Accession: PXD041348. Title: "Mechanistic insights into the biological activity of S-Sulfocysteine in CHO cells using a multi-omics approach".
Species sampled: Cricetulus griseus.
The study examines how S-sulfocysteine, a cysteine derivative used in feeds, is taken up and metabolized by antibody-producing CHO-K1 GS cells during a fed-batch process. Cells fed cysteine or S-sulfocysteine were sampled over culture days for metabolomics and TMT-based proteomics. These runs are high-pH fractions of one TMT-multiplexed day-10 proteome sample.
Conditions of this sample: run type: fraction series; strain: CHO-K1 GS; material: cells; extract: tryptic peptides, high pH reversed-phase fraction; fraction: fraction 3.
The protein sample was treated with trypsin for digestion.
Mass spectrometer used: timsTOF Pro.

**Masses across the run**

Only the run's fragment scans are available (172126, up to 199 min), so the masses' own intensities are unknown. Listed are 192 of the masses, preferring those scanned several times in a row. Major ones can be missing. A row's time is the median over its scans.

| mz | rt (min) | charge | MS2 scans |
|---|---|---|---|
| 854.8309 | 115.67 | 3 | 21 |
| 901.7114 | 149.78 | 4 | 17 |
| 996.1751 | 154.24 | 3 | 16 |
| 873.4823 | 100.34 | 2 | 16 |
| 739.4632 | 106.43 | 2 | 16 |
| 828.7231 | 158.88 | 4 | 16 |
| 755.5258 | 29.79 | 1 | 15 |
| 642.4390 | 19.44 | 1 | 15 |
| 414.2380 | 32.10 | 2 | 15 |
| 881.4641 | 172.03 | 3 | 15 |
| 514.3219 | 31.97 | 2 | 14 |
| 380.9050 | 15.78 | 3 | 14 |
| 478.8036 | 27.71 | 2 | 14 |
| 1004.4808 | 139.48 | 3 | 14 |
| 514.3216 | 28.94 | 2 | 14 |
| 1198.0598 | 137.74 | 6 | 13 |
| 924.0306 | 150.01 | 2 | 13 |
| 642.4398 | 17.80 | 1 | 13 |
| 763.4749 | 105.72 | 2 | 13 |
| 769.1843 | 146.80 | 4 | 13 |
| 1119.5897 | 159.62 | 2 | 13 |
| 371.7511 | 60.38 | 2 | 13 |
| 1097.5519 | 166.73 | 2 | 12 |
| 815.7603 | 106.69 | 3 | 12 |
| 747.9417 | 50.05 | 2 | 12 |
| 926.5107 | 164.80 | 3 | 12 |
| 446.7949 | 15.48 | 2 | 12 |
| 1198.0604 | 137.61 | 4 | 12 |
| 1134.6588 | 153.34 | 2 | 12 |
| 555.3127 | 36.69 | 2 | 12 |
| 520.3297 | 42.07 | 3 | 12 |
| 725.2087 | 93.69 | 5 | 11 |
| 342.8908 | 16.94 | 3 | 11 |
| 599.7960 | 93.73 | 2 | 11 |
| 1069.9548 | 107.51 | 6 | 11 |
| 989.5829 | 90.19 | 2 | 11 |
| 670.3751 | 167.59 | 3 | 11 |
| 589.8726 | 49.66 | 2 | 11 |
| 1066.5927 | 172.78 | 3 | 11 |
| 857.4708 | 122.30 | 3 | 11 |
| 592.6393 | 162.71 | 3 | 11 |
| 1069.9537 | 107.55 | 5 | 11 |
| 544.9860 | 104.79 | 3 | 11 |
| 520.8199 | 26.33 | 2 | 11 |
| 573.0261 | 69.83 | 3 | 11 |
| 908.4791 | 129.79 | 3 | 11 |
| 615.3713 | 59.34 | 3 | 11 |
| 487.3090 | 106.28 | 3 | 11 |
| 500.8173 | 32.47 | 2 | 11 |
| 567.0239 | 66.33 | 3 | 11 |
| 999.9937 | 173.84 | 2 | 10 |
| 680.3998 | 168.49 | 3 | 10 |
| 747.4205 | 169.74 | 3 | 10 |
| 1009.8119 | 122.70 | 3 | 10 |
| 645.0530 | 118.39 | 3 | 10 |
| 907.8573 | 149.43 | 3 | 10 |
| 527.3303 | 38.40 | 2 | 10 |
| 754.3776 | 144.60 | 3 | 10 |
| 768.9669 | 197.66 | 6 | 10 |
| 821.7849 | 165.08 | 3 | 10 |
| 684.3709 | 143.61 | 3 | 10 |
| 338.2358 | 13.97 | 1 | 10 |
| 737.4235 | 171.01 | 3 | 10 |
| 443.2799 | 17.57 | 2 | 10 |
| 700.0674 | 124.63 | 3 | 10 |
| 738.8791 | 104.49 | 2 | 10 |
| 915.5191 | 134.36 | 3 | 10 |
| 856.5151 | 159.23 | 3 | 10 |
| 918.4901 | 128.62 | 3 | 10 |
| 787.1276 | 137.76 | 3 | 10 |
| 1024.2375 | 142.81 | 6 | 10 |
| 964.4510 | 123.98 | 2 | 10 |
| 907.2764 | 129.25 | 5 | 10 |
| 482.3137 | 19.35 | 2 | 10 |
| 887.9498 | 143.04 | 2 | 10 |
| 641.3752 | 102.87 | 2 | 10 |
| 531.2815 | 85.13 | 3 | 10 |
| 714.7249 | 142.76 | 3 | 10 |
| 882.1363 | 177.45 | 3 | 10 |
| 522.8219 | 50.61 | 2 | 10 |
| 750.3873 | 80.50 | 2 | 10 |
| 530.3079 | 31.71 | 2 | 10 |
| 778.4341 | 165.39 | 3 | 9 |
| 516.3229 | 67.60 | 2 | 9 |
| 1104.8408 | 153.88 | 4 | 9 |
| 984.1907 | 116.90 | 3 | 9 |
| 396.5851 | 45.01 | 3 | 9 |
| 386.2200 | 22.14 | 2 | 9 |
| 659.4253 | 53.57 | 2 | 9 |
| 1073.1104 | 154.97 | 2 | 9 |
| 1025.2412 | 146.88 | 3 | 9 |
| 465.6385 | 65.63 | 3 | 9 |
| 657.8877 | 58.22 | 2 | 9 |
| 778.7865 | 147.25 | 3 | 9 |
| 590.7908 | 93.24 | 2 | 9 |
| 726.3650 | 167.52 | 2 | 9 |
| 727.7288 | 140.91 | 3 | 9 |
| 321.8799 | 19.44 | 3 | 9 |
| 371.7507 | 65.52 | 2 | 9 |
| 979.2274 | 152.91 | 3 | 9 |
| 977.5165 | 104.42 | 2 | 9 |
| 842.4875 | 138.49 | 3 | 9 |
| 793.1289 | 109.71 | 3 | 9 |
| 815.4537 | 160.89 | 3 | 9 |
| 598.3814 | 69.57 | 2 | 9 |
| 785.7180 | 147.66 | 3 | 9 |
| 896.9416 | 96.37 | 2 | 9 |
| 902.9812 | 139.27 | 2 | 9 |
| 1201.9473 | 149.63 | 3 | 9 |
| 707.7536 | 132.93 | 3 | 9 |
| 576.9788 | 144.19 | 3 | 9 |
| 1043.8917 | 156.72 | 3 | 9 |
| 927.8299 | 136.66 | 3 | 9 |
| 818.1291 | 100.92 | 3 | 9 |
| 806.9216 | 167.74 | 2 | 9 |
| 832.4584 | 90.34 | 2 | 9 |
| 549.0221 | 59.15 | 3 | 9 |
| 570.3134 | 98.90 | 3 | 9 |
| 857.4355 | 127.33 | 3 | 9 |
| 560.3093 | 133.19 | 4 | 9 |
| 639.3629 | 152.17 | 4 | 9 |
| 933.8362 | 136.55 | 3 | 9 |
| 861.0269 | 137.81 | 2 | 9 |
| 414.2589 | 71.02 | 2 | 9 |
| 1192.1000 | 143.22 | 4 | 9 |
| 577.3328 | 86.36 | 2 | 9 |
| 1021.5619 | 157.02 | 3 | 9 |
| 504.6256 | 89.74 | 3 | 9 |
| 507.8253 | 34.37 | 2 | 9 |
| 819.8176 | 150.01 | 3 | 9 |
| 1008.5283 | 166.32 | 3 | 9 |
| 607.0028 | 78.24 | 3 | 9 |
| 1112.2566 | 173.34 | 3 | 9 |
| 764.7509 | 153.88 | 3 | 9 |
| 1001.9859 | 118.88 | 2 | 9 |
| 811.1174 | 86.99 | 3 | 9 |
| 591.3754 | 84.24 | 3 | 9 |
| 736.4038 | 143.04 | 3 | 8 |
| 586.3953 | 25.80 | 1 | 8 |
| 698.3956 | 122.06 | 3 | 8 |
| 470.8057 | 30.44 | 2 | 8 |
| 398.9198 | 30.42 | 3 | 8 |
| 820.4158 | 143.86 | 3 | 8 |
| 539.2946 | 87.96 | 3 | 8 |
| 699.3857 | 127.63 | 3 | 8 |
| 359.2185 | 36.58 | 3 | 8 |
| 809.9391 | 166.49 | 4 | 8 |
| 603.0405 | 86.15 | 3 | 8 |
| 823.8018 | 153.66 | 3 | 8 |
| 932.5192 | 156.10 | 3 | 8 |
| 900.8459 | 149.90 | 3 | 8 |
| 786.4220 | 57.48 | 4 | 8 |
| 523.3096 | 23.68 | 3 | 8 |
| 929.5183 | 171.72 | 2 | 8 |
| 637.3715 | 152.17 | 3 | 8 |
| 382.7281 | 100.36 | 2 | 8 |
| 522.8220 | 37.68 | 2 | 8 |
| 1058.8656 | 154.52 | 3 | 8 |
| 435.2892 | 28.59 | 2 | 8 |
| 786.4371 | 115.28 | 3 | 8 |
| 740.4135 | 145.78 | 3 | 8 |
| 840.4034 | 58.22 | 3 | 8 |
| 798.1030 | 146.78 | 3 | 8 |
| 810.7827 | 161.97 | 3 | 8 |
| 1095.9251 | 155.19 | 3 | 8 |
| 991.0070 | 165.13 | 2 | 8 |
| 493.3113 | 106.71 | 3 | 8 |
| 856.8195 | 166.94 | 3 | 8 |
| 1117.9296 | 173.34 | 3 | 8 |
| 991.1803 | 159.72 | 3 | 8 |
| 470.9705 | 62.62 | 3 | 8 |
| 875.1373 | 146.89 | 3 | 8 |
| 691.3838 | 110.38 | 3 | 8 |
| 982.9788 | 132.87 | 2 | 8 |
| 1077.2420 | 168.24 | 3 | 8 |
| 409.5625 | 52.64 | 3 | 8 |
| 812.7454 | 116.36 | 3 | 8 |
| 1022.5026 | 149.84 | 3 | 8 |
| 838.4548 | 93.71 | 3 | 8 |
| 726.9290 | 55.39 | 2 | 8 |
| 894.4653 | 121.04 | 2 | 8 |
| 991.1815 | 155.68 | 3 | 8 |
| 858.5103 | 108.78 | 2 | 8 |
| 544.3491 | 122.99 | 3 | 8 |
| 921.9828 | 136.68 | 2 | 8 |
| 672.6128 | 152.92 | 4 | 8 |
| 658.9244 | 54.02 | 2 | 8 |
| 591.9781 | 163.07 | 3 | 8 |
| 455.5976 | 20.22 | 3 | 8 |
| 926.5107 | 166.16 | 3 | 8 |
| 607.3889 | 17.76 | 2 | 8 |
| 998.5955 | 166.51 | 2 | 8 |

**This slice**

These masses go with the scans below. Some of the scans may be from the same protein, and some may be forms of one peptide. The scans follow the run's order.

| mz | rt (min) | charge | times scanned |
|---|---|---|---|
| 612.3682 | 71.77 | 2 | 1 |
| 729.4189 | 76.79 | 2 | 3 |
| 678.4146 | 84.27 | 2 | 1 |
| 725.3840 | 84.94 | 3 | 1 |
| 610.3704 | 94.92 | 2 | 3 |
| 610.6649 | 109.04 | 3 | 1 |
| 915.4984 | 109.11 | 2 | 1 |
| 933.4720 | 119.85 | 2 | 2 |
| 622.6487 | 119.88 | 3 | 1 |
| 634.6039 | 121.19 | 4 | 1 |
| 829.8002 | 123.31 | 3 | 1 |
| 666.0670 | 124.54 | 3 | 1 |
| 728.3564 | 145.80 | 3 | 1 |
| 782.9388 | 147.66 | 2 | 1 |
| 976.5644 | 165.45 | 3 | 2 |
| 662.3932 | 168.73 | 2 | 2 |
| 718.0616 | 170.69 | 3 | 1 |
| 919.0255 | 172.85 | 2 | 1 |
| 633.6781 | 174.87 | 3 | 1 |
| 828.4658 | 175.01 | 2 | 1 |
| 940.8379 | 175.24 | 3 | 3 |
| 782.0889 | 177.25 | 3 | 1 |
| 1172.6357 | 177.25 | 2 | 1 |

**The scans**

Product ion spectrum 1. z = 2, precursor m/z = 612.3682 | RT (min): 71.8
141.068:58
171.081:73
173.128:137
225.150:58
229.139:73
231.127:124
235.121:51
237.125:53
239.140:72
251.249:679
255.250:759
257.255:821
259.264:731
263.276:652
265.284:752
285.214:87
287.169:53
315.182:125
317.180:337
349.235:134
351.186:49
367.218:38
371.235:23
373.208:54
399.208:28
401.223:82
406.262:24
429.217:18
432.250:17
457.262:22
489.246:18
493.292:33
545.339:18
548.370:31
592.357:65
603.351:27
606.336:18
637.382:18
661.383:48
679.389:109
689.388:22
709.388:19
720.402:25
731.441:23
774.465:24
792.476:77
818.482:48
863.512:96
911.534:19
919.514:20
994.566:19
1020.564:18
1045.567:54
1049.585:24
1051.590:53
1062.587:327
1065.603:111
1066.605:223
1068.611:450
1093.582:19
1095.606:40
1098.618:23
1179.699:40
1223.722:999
Peptide candidates: {"(tmtpro)-TSVSLAVSR": 0.90}
Labelled peaks: 401.223 y8-NH3++, 406.262 b1+, 432.250 y4+, 493.292 b2+, 545.339 y5+, 592.357 b3+, 603.351 parent-H2O++, 661.383 b4-H2O+, 679.389 b4+, 731.441 y7+, 774.465 b5-H2O+, 792.476 b5+, 818.482 y8+, 863.512 b6+, 1223.722 parent+

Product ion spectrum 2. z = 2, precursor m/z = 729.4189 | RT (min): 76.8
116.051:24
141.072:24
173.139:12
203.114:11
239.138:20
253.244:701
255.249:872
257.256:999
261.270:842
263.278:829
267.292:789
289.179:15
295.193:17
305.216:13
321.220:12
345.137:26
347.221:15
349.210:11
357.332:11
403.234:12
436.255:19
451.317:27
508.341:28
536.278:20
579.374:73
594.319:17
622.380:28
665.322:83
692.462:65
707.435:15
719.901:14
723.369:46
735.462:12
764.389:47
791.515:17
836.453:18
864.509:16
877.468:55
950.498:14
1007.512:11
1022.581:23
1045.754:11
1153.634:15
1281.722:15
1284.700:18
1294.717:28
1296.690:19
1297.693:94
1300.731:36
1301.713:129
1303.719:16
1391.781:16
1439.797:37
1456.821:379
Peptide candidates: {"(tmtpro)-MNDTLQK(tmtpro)": 0.70}
Labelled peaks: 305.216 tag ion, 436.255 b1+, 451.317 y1+, 579.374 y2+, 665.322 b3+, 692.462 y3+, 1007.512 b6+, 1022.581 y6+

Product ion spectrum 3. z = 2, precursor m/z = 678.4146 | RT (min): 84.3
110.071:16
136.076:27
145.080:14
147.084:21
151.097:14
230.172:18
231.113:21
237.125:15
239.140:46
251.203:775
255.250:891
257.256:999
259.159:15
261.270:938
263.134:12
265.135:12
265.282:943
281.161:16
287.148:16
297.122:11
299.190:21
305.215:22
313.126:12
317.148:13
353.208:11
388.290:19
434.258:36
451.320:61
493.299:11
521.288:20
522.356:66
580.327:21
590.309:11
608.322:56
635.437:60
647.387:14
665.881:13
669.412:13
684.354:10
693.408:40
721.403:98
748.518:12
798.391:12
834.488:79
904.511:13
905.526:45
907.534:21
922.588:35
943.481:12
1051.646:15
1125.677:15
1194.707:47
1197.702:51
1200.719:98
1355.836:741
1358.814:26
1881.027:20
Peptide candidates: {"(tmtpro)-ESSILAK(tmtpro)": 0.90}
Labelled peaks: 305.215 tag ion, 434.258 b1+, 451.320 y1+, 493.299 a2+, 521.288 b2+, 522.356 y2+, 580.327 a3+, 590.309 b3-H2O+, 608.322 b3+, 635.437 y3+, 669.412 parent-H2O++, 693.408 a4+, 721.403 b4+, 748.518 y4+, 834.488 b5+, 905.526 b6+, 922.588 y6+, 1355.836 parent+

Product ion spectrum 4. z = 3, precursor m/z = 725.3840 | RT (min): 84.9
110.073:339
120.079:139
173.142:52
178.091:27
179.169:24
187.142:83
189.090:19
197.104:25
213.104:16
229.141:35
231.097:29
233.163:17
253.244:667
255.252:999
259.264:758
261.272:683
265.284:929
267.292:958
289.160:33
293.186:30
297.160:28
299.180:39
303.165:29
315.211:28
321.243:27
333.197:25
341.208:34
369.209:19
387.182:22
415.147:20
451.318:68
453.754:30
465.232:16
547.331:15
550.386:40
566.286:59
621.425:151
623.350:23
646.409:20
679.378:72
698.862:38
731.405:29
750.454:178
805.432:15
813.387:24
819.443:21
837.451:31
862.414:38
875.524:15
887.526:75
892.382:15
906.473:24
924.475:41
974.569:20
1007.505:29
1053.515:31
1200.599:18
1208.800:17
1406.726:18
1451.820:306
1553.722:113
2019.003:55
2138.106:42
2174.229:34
Peptide candidates: {"(tmtpro)-C(cam)TLASSEFSHEAVK(tmtpro)": 0.99}
Labelled peaks: 110.073 imm(H), 120.079 imm(F), 451.318 y1+, 550.386 y2+, 566.286 b2+, 621.425 y3+, 679.378 b3+, 750.454 y4+, 819.443 b5-H2O+, 837.451 b5+, 862.414 b13++, 887.526 y5+, 906.473 b6-H2O+, 924.475 b6+, 974.569 y6+, 1053.515 b7+, 1200.599 b8+, 1406.726 y10-H2O+, 1553.722 b11+

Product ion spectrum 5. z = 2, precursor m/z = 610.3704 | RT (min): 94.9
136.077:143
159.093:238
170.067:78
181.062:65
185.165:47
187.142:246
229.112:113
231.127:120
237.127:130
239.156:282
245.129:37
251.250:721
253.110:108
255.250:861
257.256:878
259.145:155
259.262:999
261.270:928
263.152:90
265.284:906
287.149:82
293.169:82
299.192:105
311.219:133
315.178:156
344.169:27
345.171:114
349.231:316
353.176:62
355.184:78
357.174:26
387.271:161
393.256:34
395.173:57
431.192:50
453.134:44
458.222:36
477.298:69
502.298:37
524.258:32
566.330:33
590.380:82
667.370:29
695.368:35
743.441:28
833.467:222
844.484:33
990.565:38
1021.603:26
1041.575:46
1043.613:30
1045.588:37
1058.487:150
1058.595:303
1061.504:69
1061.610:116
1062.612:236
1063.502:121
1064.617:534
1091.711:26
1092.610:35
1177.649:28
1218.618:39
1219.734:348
Peptide candidates: {"(tmtpro)-ATIQDVLR": 0.45, "(tmtpro)-ATLQDVIR": 0.45}
I/L variants: identical fragment masses.
Labelled peaks for the leading candidate: 387.271 y3+, 477.298 b2+, 502.298 y4+, 590.380 b3+, 743.441 y6+, 833.467 b5+, 844.484 y7+, 1219.734 parent+

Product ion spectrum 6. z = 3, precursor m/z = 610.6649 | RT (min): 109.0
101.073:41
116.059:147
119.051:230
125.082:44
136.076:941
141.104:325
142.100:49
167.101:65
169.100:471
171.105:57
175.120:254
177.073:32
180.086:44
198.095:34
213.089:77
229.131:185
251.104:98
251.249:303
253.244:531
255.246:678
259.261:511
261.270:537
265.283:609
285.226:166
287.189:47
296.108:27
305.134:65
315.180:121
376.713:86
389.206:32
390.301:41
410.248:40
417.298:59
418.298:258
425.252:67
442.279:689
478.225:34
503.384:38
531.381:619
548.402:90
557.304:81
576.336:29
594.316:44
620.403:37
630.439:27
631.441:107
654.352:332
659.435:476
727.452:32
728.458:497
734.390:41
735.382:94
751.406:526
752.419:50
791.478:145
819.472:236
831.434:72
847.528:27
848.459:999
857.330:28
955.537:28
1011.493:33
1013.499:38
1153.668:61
Peptide candidates: {"(tmtpro)-LLQC(cam)YPPPDPAVR": 0.99}
Labelled peaks: 136.076 imm(Y), 175.120 y1+, 390.301 a1+, 418.298 b1+, 425.252 y4-NH3+, 442.279 y4+, 478.225 internal PPDPA, 503.384 a2+, 531.381 b2+, 557.304 y5+, 631.441 a3+, 654.352 y6+, 659.435 b3+, 734.390 y7-NH3+, 751.406 y7+, 791.478 a4+, 819.472 b4+, 831.434 y8-NH3+, 848.459 y8+

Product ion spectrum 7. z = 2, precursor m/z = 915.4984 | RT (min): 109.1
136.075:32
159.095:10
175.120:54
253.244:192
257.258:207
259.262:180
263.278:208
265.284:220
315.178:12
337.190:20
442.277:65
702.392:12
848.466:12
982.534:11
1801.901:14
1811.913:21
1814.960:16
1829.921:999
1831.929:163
Same neutral mass as scan 6, at another charge and at about the same time. The peaks in common include that scan's y1+, y4+ and y8+.
Peptide candidates: {"(tmtpro)-LLQC(cam)YPPPDPAVR": 0.90}
Labelled peaks: 136.075 imm(Y), 175.120 y1+, 442.277 y4+, 848.466 y8+, 982.534 b5+

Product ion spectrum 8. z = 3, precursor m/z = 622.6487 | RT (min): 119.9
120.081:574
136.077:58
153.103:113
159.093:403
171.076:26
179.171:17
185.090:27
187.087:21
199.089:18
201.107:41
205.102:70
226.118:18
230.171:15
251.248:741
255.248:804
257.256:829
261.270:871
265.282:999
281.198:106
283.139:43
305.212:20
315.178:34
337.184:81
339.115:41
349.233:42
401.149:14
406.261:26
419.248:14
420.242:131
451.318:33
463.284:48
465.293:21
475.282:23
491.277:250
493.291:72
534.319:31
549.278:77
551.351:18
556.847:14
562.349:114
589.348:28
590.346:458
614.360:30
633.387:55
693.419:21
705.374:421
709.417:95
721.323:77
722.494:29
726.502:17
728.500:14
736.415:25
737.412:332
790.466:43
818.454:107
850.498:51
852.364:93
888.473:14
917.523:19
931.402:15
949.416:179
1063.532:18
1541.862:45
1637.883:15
Peptide candidates: {"(tmtpro)-TSPDLVPMGDWTSR": 0.99}
Labelled peaks: 159.093 imm(W), 305.212 tag ion, 401.149 internal PMGD, 406.261 b1+, 465.293 a2+, 475.282 b2-H2O+, 493.291 b2+, 549.278 y4+, 562.349 a3+, 590.346 b3+, 705.374 b4+, 721.323 y6+, 818.454 b5+, 852.364 y7+, 917.523 b6+, 931.402 y8-H2O+, 949.416 y8+

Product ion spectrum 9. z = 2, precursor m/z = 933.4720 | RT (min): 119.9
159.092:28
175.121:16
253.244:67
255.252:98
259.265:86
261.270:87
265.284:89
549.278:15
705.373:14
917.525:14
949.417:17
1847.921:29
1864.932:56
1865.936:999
Same neutral mass as scan 8, in a different charge state and at about the same time. Recurring here: that scan's b4+, b6+, y4+ and y8+.
Peptide candidates: {"(tmtpro)-TSPDLVPMGDWTSR": 0.90}
Labelled peaks: 159.092 imm(W), 175.121 y1+, 549.278 y4+, 705.373 b4+, 917.525 b6+, 949.417 y8+, 1865.936 parent+

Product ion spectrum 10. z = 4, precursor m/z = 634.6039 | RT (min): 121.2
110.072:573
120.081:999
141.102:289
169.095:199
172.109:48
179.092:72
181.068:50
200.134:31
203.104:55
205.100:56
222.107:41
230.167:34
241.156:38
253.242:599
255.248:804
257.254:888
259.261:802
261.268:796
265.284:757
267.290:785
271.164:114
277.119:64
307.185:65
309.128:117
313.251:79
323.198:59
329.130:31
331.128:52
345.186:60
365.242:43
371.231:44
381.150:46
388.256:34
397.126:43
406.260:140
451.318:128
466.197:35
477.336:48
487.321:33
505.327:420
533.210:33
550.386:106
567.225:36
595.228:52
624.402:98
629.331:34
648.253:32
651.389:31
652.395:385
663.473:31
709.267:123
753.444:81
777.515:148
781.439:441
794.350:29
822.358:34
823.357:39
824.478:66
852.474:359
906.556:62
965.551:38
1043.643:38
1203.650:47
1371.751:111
Peptide candidates: {"(tmtpro)-TVFEALQAPAC(cam)HENLVK(tmtpro)": 0.99}
Labelled peaks: 110.072 imm(H), 120.081 imm(F), 381.150 internal HEN, 406.260 b1+, 451.318 y1+, 477.336 a2+, 487.321 b2-H2O+, 505.327 b2+, 550.386 y2+, 595.228 internal PAC(cam)HE, 624.402 a3+, 629.331 y8-NH3++, 652.395 b3+, 663.473 y3+, 709.267 internal PAC(cam)HEN, 753.444 a4+, 777.515 y4+, 781.439 b4+, 824.478 a5+, 852.474 b5+, 906.556 y5+, 965.551 b6+, 1203.650 y7+, 1371.751 y9+

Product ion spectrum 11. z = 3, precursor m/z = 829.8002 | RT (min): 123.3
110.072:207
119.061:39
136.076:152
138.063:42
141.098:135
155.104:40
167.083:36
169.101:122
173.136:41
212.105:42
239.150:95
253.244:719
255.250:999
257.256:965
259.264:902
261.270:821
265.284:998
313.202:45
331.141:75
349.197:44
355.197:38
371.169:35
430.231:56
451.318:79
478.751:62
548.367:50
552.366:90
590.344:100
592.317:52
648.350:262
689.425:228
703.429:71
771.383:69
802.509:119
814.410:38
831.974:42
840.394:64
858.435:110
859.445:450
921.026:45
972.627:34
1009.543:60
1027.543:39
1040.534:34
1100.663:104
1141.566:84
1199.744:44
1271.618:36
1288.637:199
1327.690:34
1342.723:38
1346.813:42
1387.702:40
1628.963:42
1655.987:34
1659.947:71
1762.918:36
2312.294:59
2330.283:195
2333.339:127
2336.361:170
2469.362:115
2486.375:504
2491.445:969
Peptide candidates: {"(tmtpro)-EVDPNPANFVGAGIIHTK(tmtpro)": 0.99}
Labelled peaks: 110.072 imm(H), 451.318 y1+, 552.366 y2+, 648.350 b3+, 689.425 y3+, 802.509 y4+, 859.445 b5+, 972.627 y6+, 1009.543 b7-H2O+, 1027.543 b7+, 1100.663 y8+, 1141.566 b8+, 1199.744 y9+, 1271.618 b9-NH3+, 1288.637 b9+, 1346.813 y10+, 1387.702 b10+, 1628.963 y13+

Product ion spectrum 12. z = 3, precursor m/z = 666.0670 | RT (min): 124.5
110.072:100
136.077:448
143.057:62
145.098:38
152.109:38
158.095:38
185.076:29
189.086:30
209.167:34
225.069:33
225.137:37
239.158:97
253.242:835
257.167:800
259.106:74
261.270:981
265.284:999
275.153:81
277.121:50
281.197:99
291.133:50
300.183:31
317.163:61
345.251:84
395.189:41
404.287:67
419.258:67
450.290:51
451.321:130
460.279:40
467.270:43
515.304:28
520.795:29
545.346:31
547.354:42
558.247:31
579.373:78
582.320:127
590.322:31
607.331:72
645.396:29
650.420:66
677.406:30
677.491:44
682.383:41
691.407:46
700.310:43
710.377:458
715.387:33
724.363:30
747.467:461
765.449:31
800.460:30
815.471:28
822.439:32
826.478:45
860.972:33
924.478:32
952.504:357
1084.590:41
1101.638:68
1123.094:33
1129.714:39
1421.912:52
Peptide candidates: {"(tmtpro)-NYQLELALPAQK(tmtpro)": 0.90}
Labelled peaks: 136.077 imm(Y), 419.258 b1+, 451.321 y1+, 579.373 y2+, 582.320 b2+, 650.420 y3+, 682.383 a3+, 710.377 b3+, 747.467 y4+, 952.504 b5+

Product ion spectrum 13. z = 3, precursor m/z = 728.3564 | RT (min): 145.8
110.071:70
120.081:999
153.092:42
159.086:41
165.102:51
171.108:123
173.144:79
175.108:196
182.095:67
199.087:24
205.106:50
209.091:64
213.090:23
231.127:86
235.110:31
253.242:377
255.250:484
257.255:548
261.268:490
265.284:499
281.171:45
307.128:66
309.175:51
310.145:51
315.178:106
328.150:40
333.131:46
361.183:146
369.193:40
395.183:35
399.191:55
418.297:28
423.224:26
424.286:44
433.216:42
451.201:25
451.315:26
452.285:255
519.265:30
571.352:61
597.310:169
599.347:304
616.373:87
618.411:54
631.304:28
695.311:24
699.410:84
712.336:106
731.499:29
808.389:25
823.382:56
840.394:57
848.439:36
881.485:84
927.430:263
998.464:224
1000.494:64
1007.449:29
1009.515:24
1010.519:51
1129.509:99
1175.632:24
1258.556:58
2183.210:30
Peptide candidates: {"(tmtpro)-FFQPTEMASQDFFQR": 0.99}
Labelled peaks: 120.081 imm(F), 328.150 internal PTE, 424.286 a1+, 433.216 y3-NH3+, 452.285 b1+, 571.352 a2+, 597.310 y4+, 599.347 b2+, 695.311 y5-NH3+, 699.410 a3+, 712.336 y5+, 823.382 y6-NH3+, 840.394 y6+, 927.430 y7+, 998.464 y8+, 1129.509 y9+, 1258.556 y10+

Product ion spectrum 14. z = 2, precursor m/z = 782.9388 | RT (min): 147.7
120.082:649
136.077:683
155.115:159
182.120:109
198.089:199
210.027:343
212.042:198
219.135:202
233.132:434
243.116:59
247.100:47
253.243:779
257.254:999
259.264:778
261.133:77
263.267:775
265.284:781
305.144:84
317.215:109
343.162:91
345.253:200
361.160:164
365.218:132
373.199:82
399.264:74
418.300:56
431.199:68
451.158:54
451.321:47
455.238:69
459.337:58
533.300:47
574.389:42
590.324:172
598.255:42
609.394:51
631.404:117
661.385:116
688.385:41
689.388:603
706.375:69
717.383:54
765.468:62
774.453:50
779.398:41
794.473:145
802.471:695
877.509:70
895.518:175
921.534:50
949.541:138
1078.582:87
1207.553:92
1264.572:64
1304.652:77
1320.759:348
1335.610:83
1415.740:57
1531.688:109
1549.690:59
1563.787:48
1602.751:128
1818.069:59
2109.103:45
Peptide candidates: {"(tmtpro)-NNGVLFENQLL": 0.99}
Labelled peaks: 120.082 imm(F), 533.300 b2+, 590.324 b3+, 689.388 b4+, 802.471 b5+, 949.541 b6+, 1078.582 b7+

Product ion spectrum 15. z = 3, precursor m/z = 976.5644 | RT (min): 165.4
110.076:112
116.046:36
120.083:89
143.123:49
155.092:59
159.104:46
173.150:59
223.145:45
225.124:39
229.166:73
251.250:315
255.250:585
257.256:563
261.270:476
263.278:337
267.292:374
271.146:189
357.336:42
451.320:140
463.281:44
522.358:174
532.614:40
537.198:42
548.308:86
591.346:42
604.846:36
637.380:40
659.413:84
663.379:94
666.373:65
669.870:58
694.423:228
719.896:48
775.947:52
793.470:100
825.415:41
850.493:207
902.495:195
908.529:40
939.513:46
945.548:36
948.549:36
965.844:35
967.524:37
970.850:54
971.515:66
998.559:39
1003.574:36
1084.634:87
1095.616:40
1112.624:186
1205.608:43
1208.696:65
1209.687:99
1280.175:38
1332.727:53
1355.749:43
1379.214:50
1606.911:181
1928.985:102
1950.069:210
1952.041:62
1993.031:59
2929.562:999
Peptide candidates: {"(tmtpro)-LGQSPDPLPQVIGLTASVGVGDAK(tmtpro)": 0.90}
Labelled peaks: 451.320 y1+, 522.358 y2+, 604.846 y10++, 637.380 y3+, 793.470 y5+, 850.493 y6+, 902.495 b6+, 908.529 y16++, 1084.634 a8+, 1095.616 b8-NH3+, 1112.624 b8+, 1208.696 y10+, 1209.687 b9+, 1606.911 b13+

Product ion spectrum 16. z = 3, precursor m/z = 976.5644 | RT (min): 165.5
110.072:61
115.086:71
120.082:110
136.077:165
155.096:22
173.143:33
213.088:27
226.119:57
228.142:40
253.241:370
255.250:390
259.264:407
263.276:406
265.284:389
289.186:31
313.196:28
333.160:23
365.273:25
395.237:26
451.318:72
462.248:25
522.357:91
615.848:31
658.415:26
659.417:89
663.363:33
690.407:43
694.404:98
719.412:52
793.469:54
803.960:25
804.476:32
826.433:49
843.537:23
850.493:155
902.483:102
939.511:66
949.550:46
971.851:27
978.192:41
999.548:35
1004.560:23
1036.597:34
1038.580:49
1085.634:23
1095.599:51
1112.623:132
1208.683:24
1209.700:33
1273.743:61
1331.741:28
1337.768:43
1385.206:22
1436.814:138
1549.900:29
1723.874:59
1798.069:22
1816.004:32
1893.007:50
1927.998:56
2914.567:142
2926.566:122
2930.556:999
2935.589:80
The same precursor as scan 15 and at about the same time. Recurring here: scan 15's b6+, b8+, b9+, y1+, y2+, y5+, y6+ and y10+.
Peptide candidates: {"(tmtpro)-LGQSPDPLPQVIGLTASVGVGDAK(tmtpro)": 0.99}
Labelled peaks: 451.318 y1+, 522.357 y2+, 690.407 b4+, 694.404 y4+, 793.469 y5+, 850.493 y6+, 902.483 b6+, 949.550 y7+, 999.548 b7+, 1036.597 y8+, 1095.599 b8-NH3+, 1112.623 b8+, 1208.683 y10+, 1209.700 b9+, 1436.814 b11+, 1549.900 b12+, 1798.069 y16-H2O+

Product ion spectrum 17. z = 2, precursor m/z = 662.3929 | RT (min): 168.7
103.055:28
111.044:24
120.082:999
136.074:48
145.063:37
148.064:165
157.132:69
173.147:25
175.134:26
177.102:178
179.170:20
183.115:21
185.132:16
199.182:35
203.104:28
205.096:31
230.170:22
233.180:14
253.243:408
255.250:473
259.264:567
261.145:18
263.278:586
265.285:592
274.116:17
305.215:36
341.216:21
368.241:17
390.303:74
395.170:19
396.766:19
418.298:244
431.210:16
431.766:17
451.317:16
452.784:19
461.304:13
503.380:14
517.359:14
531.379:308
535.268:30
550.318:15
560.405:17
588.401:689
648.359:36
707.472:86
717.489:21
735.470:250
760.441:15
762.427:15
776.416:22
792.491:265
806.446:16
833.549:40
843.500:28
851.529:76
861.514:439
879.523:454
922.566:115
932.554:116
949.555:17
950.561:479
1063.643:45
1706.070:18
Peptide candidates: {"(tmtpro)-IIGFGSALLE": 0.99}
Labelled peaks: 120.082 imm(F), 177.102 internal GF-CO, 205.096 internal GF, 261.145 y2+, 305.215 tag ion, 390.303 a1+, 418.298 b1+, 531.379 b2+, 560.405 a3+, 588.401 b3+, 707.472 a4+, 735.470 b4+, 792.491 b5+, 851.529 a6+, 861.514 b6-H2O+, 879.523 b6+, 922.566 a7+, 932.554 b7-H2O+, 950.561 b7+, 1063.643 b8+

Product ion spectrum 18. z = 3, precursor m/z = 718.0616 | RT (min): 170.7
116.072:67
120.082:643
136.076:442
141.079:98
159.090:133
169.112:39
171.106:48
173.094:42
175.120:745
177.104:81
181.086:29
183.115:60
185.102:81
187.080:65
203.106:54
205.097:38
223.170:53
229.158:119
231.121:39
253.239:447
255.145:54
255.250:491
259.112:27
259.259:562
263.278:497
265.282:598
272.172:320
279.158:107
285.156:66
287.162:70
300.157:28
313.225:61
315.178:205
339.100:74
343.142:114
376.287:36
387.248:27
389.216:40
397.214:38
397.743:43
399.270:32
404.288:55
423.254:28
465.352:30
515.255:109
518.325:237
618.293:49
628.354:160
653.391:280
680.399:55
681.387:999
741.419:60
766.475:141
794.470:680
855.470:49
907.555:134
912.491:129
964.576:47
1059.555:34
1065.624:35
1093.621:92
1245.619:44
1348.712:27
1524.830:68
Peptide candidates: {"(tmtpro)-VGGYILGEFGNLIAGDPR": 0.99}
Labelled peaks: 120.082 imm(F), 136.076 imm(Y), 175.120 y1+, 205.097 internal FG, 255.145 y2-NH3+, 272.172 y2+, 285.156 internal GNL, 300.157 internal LGE, 376.287 a1+, 404.288 b1+, 515.255 y5+, 518.325 b3+, 653.391 a4+, 681.387 b4+, 741.419 y7+, 766.475 a5+, 794.470 b5+, 855.470 y8+, 907.555 b6+, 912.491 y9+, 964.576 b7+, 1059.555 y10+, 1065.624 a8+, 1093.621 b8+, 1245.619 y12+, 1524.830 b12+

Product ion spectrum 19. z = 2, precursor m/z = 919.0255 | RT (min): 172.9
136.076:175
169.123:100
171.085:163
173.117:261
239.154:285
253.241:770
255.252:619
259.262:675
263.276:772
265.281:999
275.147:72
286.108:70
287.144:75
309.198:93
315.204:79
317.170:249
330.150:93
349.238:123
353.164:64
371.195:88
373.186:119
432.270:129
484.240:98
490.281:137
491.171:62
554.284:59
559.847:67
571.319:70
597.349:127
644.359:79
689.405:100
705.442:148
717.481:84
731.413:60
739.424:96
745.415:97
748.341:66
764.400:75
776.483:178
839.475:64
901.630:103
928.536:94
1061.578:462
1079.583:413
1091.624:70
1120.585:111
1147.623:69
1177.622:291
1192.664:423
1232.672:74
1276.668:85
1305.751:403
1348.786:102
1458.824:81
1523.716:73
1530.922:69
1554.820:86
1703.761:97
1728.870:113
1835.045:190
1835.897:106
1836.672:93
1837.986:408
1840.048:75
Peptide candidates: {"(tmtpro)-LSTVASTDILATVLE": 0.60}
Labelled peaks: 705.442 b4+, 776.483 b5+, 1061.578 y10+, 1079.583 b8+, 1192.664 b9+, 1305.751 b10+

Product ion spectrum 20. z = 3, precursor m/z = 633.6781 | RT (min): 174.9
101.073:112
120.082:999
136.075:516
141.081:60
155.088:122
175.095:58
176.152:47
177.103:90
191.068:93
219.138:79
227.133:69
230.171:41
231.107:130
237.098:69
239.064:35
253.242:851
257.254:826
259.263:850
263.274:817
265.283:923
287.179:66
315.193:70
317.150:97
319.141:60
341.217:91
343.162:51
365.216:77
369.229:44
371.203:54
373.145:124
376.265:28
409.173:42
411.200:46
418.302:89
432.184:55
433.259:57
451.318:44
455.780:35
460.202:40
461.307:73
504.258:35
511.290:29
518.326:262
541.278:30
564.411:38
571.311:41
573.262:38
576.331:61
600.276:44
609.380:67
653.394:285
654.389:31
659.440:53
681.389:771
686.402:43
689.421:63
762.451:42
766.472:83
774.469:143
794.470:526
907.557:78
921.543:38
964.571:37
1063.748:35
Relative to scan 18, the neutral mass is about 253.15 Da lighter. The peaks in common include scan 18's b3+, b4+, b5+, b6+ and b7+.
Peptide candidates: {"(tmtpro)-VGGYILGEFGNLIAGD": 0.65}
Labelled peaks: 120.082 imm(F), 136.075 imm(Y), 191.068 y2+, 319.141 internal FGN, 341.217 internal NLI, 461.307 b2+, 518.326 b3+, 653.394 a4+, 681.389 b4+, 794.470 b5+, 907.557 b6+, 964.571 b7+

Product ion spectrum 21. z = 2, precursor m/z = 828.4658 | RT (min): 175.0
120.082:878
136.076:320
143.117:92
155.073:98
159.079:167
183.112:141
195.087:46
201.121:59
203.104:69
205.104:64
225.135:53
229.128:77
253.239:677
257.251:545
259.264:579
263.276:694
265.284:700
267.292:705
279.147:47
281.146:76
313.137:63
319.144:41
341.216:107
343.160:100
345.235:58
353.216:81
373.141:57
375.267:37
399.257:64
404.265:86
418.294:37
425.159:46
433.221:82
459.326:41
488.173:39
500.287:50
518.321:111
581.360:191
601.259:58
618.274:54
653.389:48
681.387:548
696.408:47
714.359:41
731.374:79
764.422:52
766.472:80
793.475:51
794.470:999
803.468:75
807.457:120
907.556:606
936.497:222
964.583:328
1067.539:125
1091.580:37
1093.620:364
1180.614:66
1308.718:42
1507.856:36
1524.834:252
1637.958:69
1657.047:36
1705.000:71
Relative to scan 18, this peptide measures about 496.25 Da lighter. Shared peaks include scan 18's b3+, b4+, b5+, b6+, b7+, b8+ and b12+.
Peptide candidates: {"(tmtpro)-VGGYILGEFGNLI": 0.99}
Labelled peaks: 120.082 imm(F), 136.076 imm(Y), 341.216 y3-H2O+, 518.321 b3+, 653.389 a4+, 681.387 b4+, 731.374 y7-H2O+, 766.472 a5+, 794.470 b5+, 907.556 b6+, 964.583 b7+, 1093.620 b8+, 1524.834 b12+

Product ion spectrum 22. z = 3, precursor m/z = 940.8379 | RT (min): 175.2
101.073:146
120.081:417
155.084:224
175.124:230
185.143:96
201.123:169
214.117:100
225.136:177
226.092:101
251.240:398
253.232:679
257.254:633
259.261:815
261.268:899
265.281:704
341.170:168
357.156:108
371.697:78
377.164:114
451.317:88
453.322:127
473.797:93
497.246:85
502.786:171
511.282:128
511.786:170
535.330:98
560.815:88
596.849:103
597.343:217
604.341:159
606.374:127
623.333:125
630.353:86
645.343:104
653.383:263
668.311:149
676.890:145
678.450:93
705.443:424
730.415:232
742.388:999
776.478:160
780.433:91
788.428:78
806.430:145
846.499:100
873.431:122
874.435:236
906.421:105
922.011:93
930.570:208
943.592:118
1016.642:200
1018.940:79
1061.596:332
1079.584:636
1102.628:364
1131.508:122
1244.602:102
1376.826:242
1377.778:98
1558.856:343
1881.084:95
Peptide candidates: {"(tmtpro)-LSTVASTDILATVLEEMPPFPER": 0.90}
Labelled peaks: 120.081 imm(F), 371.697 y6++, 606.374 b3+, 645.343 y5+, 705.443 b4+, 742.388 y6+, 776.478 b5+, 873.431 y7+, 1061.596 b8-H2O+, 1079.584 b8+, 1131.508 y9+, 1244.602 y10+

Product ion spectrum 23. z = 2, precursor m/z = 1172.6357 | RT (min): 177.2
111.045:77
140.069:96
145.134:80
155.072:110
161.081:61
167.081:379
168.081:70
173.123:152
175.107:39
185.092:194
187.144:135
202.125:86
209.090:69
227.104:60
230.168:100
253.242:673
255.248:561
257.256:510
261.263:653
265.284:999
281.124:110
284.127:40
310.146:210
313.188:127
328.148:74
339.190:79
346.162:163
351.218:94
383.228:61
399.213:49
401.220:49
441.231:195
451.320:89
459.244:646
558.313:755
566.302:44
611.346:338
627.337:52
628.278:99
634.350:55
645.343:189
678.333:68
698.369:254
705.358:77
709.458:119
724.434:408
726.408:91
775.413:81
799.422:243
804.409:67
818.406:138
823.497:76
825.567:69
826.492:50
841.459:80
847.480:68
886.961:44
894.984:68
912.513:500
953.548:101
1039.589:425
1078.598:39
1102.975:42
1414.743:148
Peptide candidates: {"(ac)-TTTLVSATIFDLSEVLC(cam)K(tmtpro)": 0.99}
Labelled peaks: 227.104 b2-H2O+, 328.148 b3-H2O+, 346.162 b3+, 441.231 b4-H2O+, 451.320 y1+, 459.244 b4+, 558.313 b5+, 611.346 y2+, 627.337 b6-H2O+, 645.343 b6+, 698.369 b7-H2O+, 724.434 y3+, 799.422 b8-H2O+, 823.497 y4+, 841.459 y12-H2O++, 912.513 b9-H2O+, 1039.589 y6+, 1414.743 y9+

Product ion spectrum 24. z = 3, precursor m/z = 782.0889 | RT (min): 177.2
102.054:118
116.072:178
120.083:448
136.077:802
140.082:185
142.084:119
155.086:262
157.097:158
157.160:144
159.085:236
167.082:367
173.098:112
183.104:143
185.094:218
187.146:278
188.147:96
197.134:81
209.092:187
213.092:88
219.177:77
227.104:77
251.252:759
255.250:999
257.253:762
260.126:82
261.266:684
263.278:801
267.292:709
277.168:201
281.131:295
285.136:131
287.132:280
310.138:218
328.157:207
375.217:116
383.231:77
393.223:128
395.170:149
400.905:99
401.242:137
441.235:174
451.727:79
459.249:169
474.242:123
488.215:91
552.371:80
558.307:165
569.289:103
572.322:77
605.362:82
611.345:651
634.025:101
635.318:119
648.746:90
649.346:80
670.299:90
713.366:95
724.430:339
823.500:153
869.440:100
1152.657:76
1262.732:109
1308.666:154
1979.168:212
Same neutral mass as scan 23, at another charge and at about the same time. Recurring here: that scan's b4+, b5+, y2+, y3+ and y4+.
Peptide candidates: {"(ac)-TTTLVSATIFDLSEVLC(cam)K(tmtpro)": 0.90}
Labelled peaks: 102.054 imm(E), 116.072 a1+, 120.083 imm(F), 227.104 b2-H2O+, 441.235 b4-H2O+, 459.249 b4+, 558.307 b5+, 611.345 y2+, 724.430 y3+, 823.500 y4+, 1152.657 y7+

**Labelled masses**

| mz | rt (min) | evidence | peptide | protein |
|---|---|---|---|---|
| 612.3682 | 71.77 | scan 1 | (tmtpro)-TSVSLAVSR | Ap2a2 |
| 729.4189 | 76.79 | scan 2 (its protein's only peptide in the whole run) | (tmtpro)-MNDTLQK(tmtpro) (uncertain) | Uncharacterized protein (G3I4A4), if the peptide is right (rests on one peptide) |
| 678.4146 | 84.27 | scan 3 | (tmtpro)-ESSILAK(tmtpro) | Ap2a2 |
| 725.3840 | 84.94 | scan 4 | (tmtpro)-C(cam)TLASSEFSHEAVK(tmtpro) | Ap2a2 |
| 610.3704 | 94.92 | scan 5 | (tmtpro)-ATIQDVLR (I or L uncertain) | Ap2a2 |
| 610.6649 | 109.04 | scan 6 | (tmtpro)-LLQC(cam)YPPPDPAVR | Ap2a2 |
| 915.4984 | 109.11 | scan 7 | (tmtpro)-LLQC(cam)YPPPDPAVR | Ap2a2 |
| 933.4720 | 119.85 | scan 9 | (tmtpro)-TSPDLVPMGDWTSR | Ap2a2 |
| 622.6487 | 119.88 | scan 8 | (tmtpro)-TSPDLVPMGDWTSR | Ap2a2 |
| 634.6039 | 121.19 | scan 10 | (tmtpro)-TVFEALQAPAC(cam)HENLVK(tmtpro) | Ap2a2 |
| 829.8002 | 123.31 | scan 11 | (tmtpro)-EVDPNPANFVGAGIIHTK(tmtpro) | Ap2a2 |
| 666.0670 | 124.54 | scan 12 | (tmtpro)-NYQLELALPAQK(tmtpro) | Antiviral innate immune response receptor RIG-I (A0A061IKY7) |
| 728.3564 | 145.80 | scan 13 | (tmtpro)-FFQPTEMASQDFFQR | Ap2a2 |
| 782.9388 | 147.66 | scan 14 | (tmtpro)-NNGVLFENQLL | Ap2a2 |
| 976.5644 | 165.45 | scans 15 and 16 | (tmtpro)-LGQSPDPLPQVIGLTASVGVGDAK(tmtpro) | Antiviral innate immune response receptor RIG-I (A0A061IKY7) |
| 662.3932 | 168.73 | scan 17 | (tmtpro)-IIGFGSALLE | Ap2a2 |
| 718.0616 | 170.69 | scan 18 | (tmtpro)-VGGYILGEFGNLIAGDPR | Ap2a2 |
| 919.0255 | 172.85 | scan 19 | (tmtpro)-LSTVASTDILATVLE (uncertain) | Ap2a2, if the peptide is right |
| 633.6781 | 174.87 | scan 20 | (tmtpro)-VGGYILGEFGNLIAGD (uncertain) | Ap2a2, if the peptide is right |
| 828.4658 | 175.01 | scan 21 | (tmtpro)-VGGYILGEFGNLI | Ap2a2 |
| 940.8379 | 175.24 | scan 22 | (tmtpro)-LSTVASTDILATVLEEMPPFPER | Ap2a2 |
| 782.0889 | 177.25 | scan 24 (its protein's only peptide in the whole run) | (ac)-TTTLVSATIFDLSEVLC(cam)K(tmtpro) | Zfp36l1 (rests on one peptide) |
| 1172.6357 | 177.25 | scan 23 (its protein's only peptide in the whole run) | (ac)-TTTLVSATIFDLSEVLC(cam)K(tmtpro) | Zfp36l1 (rests on one peptide) |

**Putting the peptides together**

- Scans 1, 3, 4, 5, 6, 7, 8, 9, 10, 11, 13, 14, 17, 18, 21 and 22: 14 peptides of AP-2 complex subunit alpha (Ap2a2, G3I3I0). These scans cover residues 178-191, 224-232, 264-276, 353-366, 481-515, 556-563, 585-614, 712-722, 825-839 and 869-896 of its 938 residues. Scans 19 and 20 may belong here too.
- Scans 12, 15 and 16: 2 peptides of Antiviral innate immune response receptor RIG-I (H671_2g6034, A0A061IKY7). These scans cover residues 246-257 and 396-419 of its 931 residues.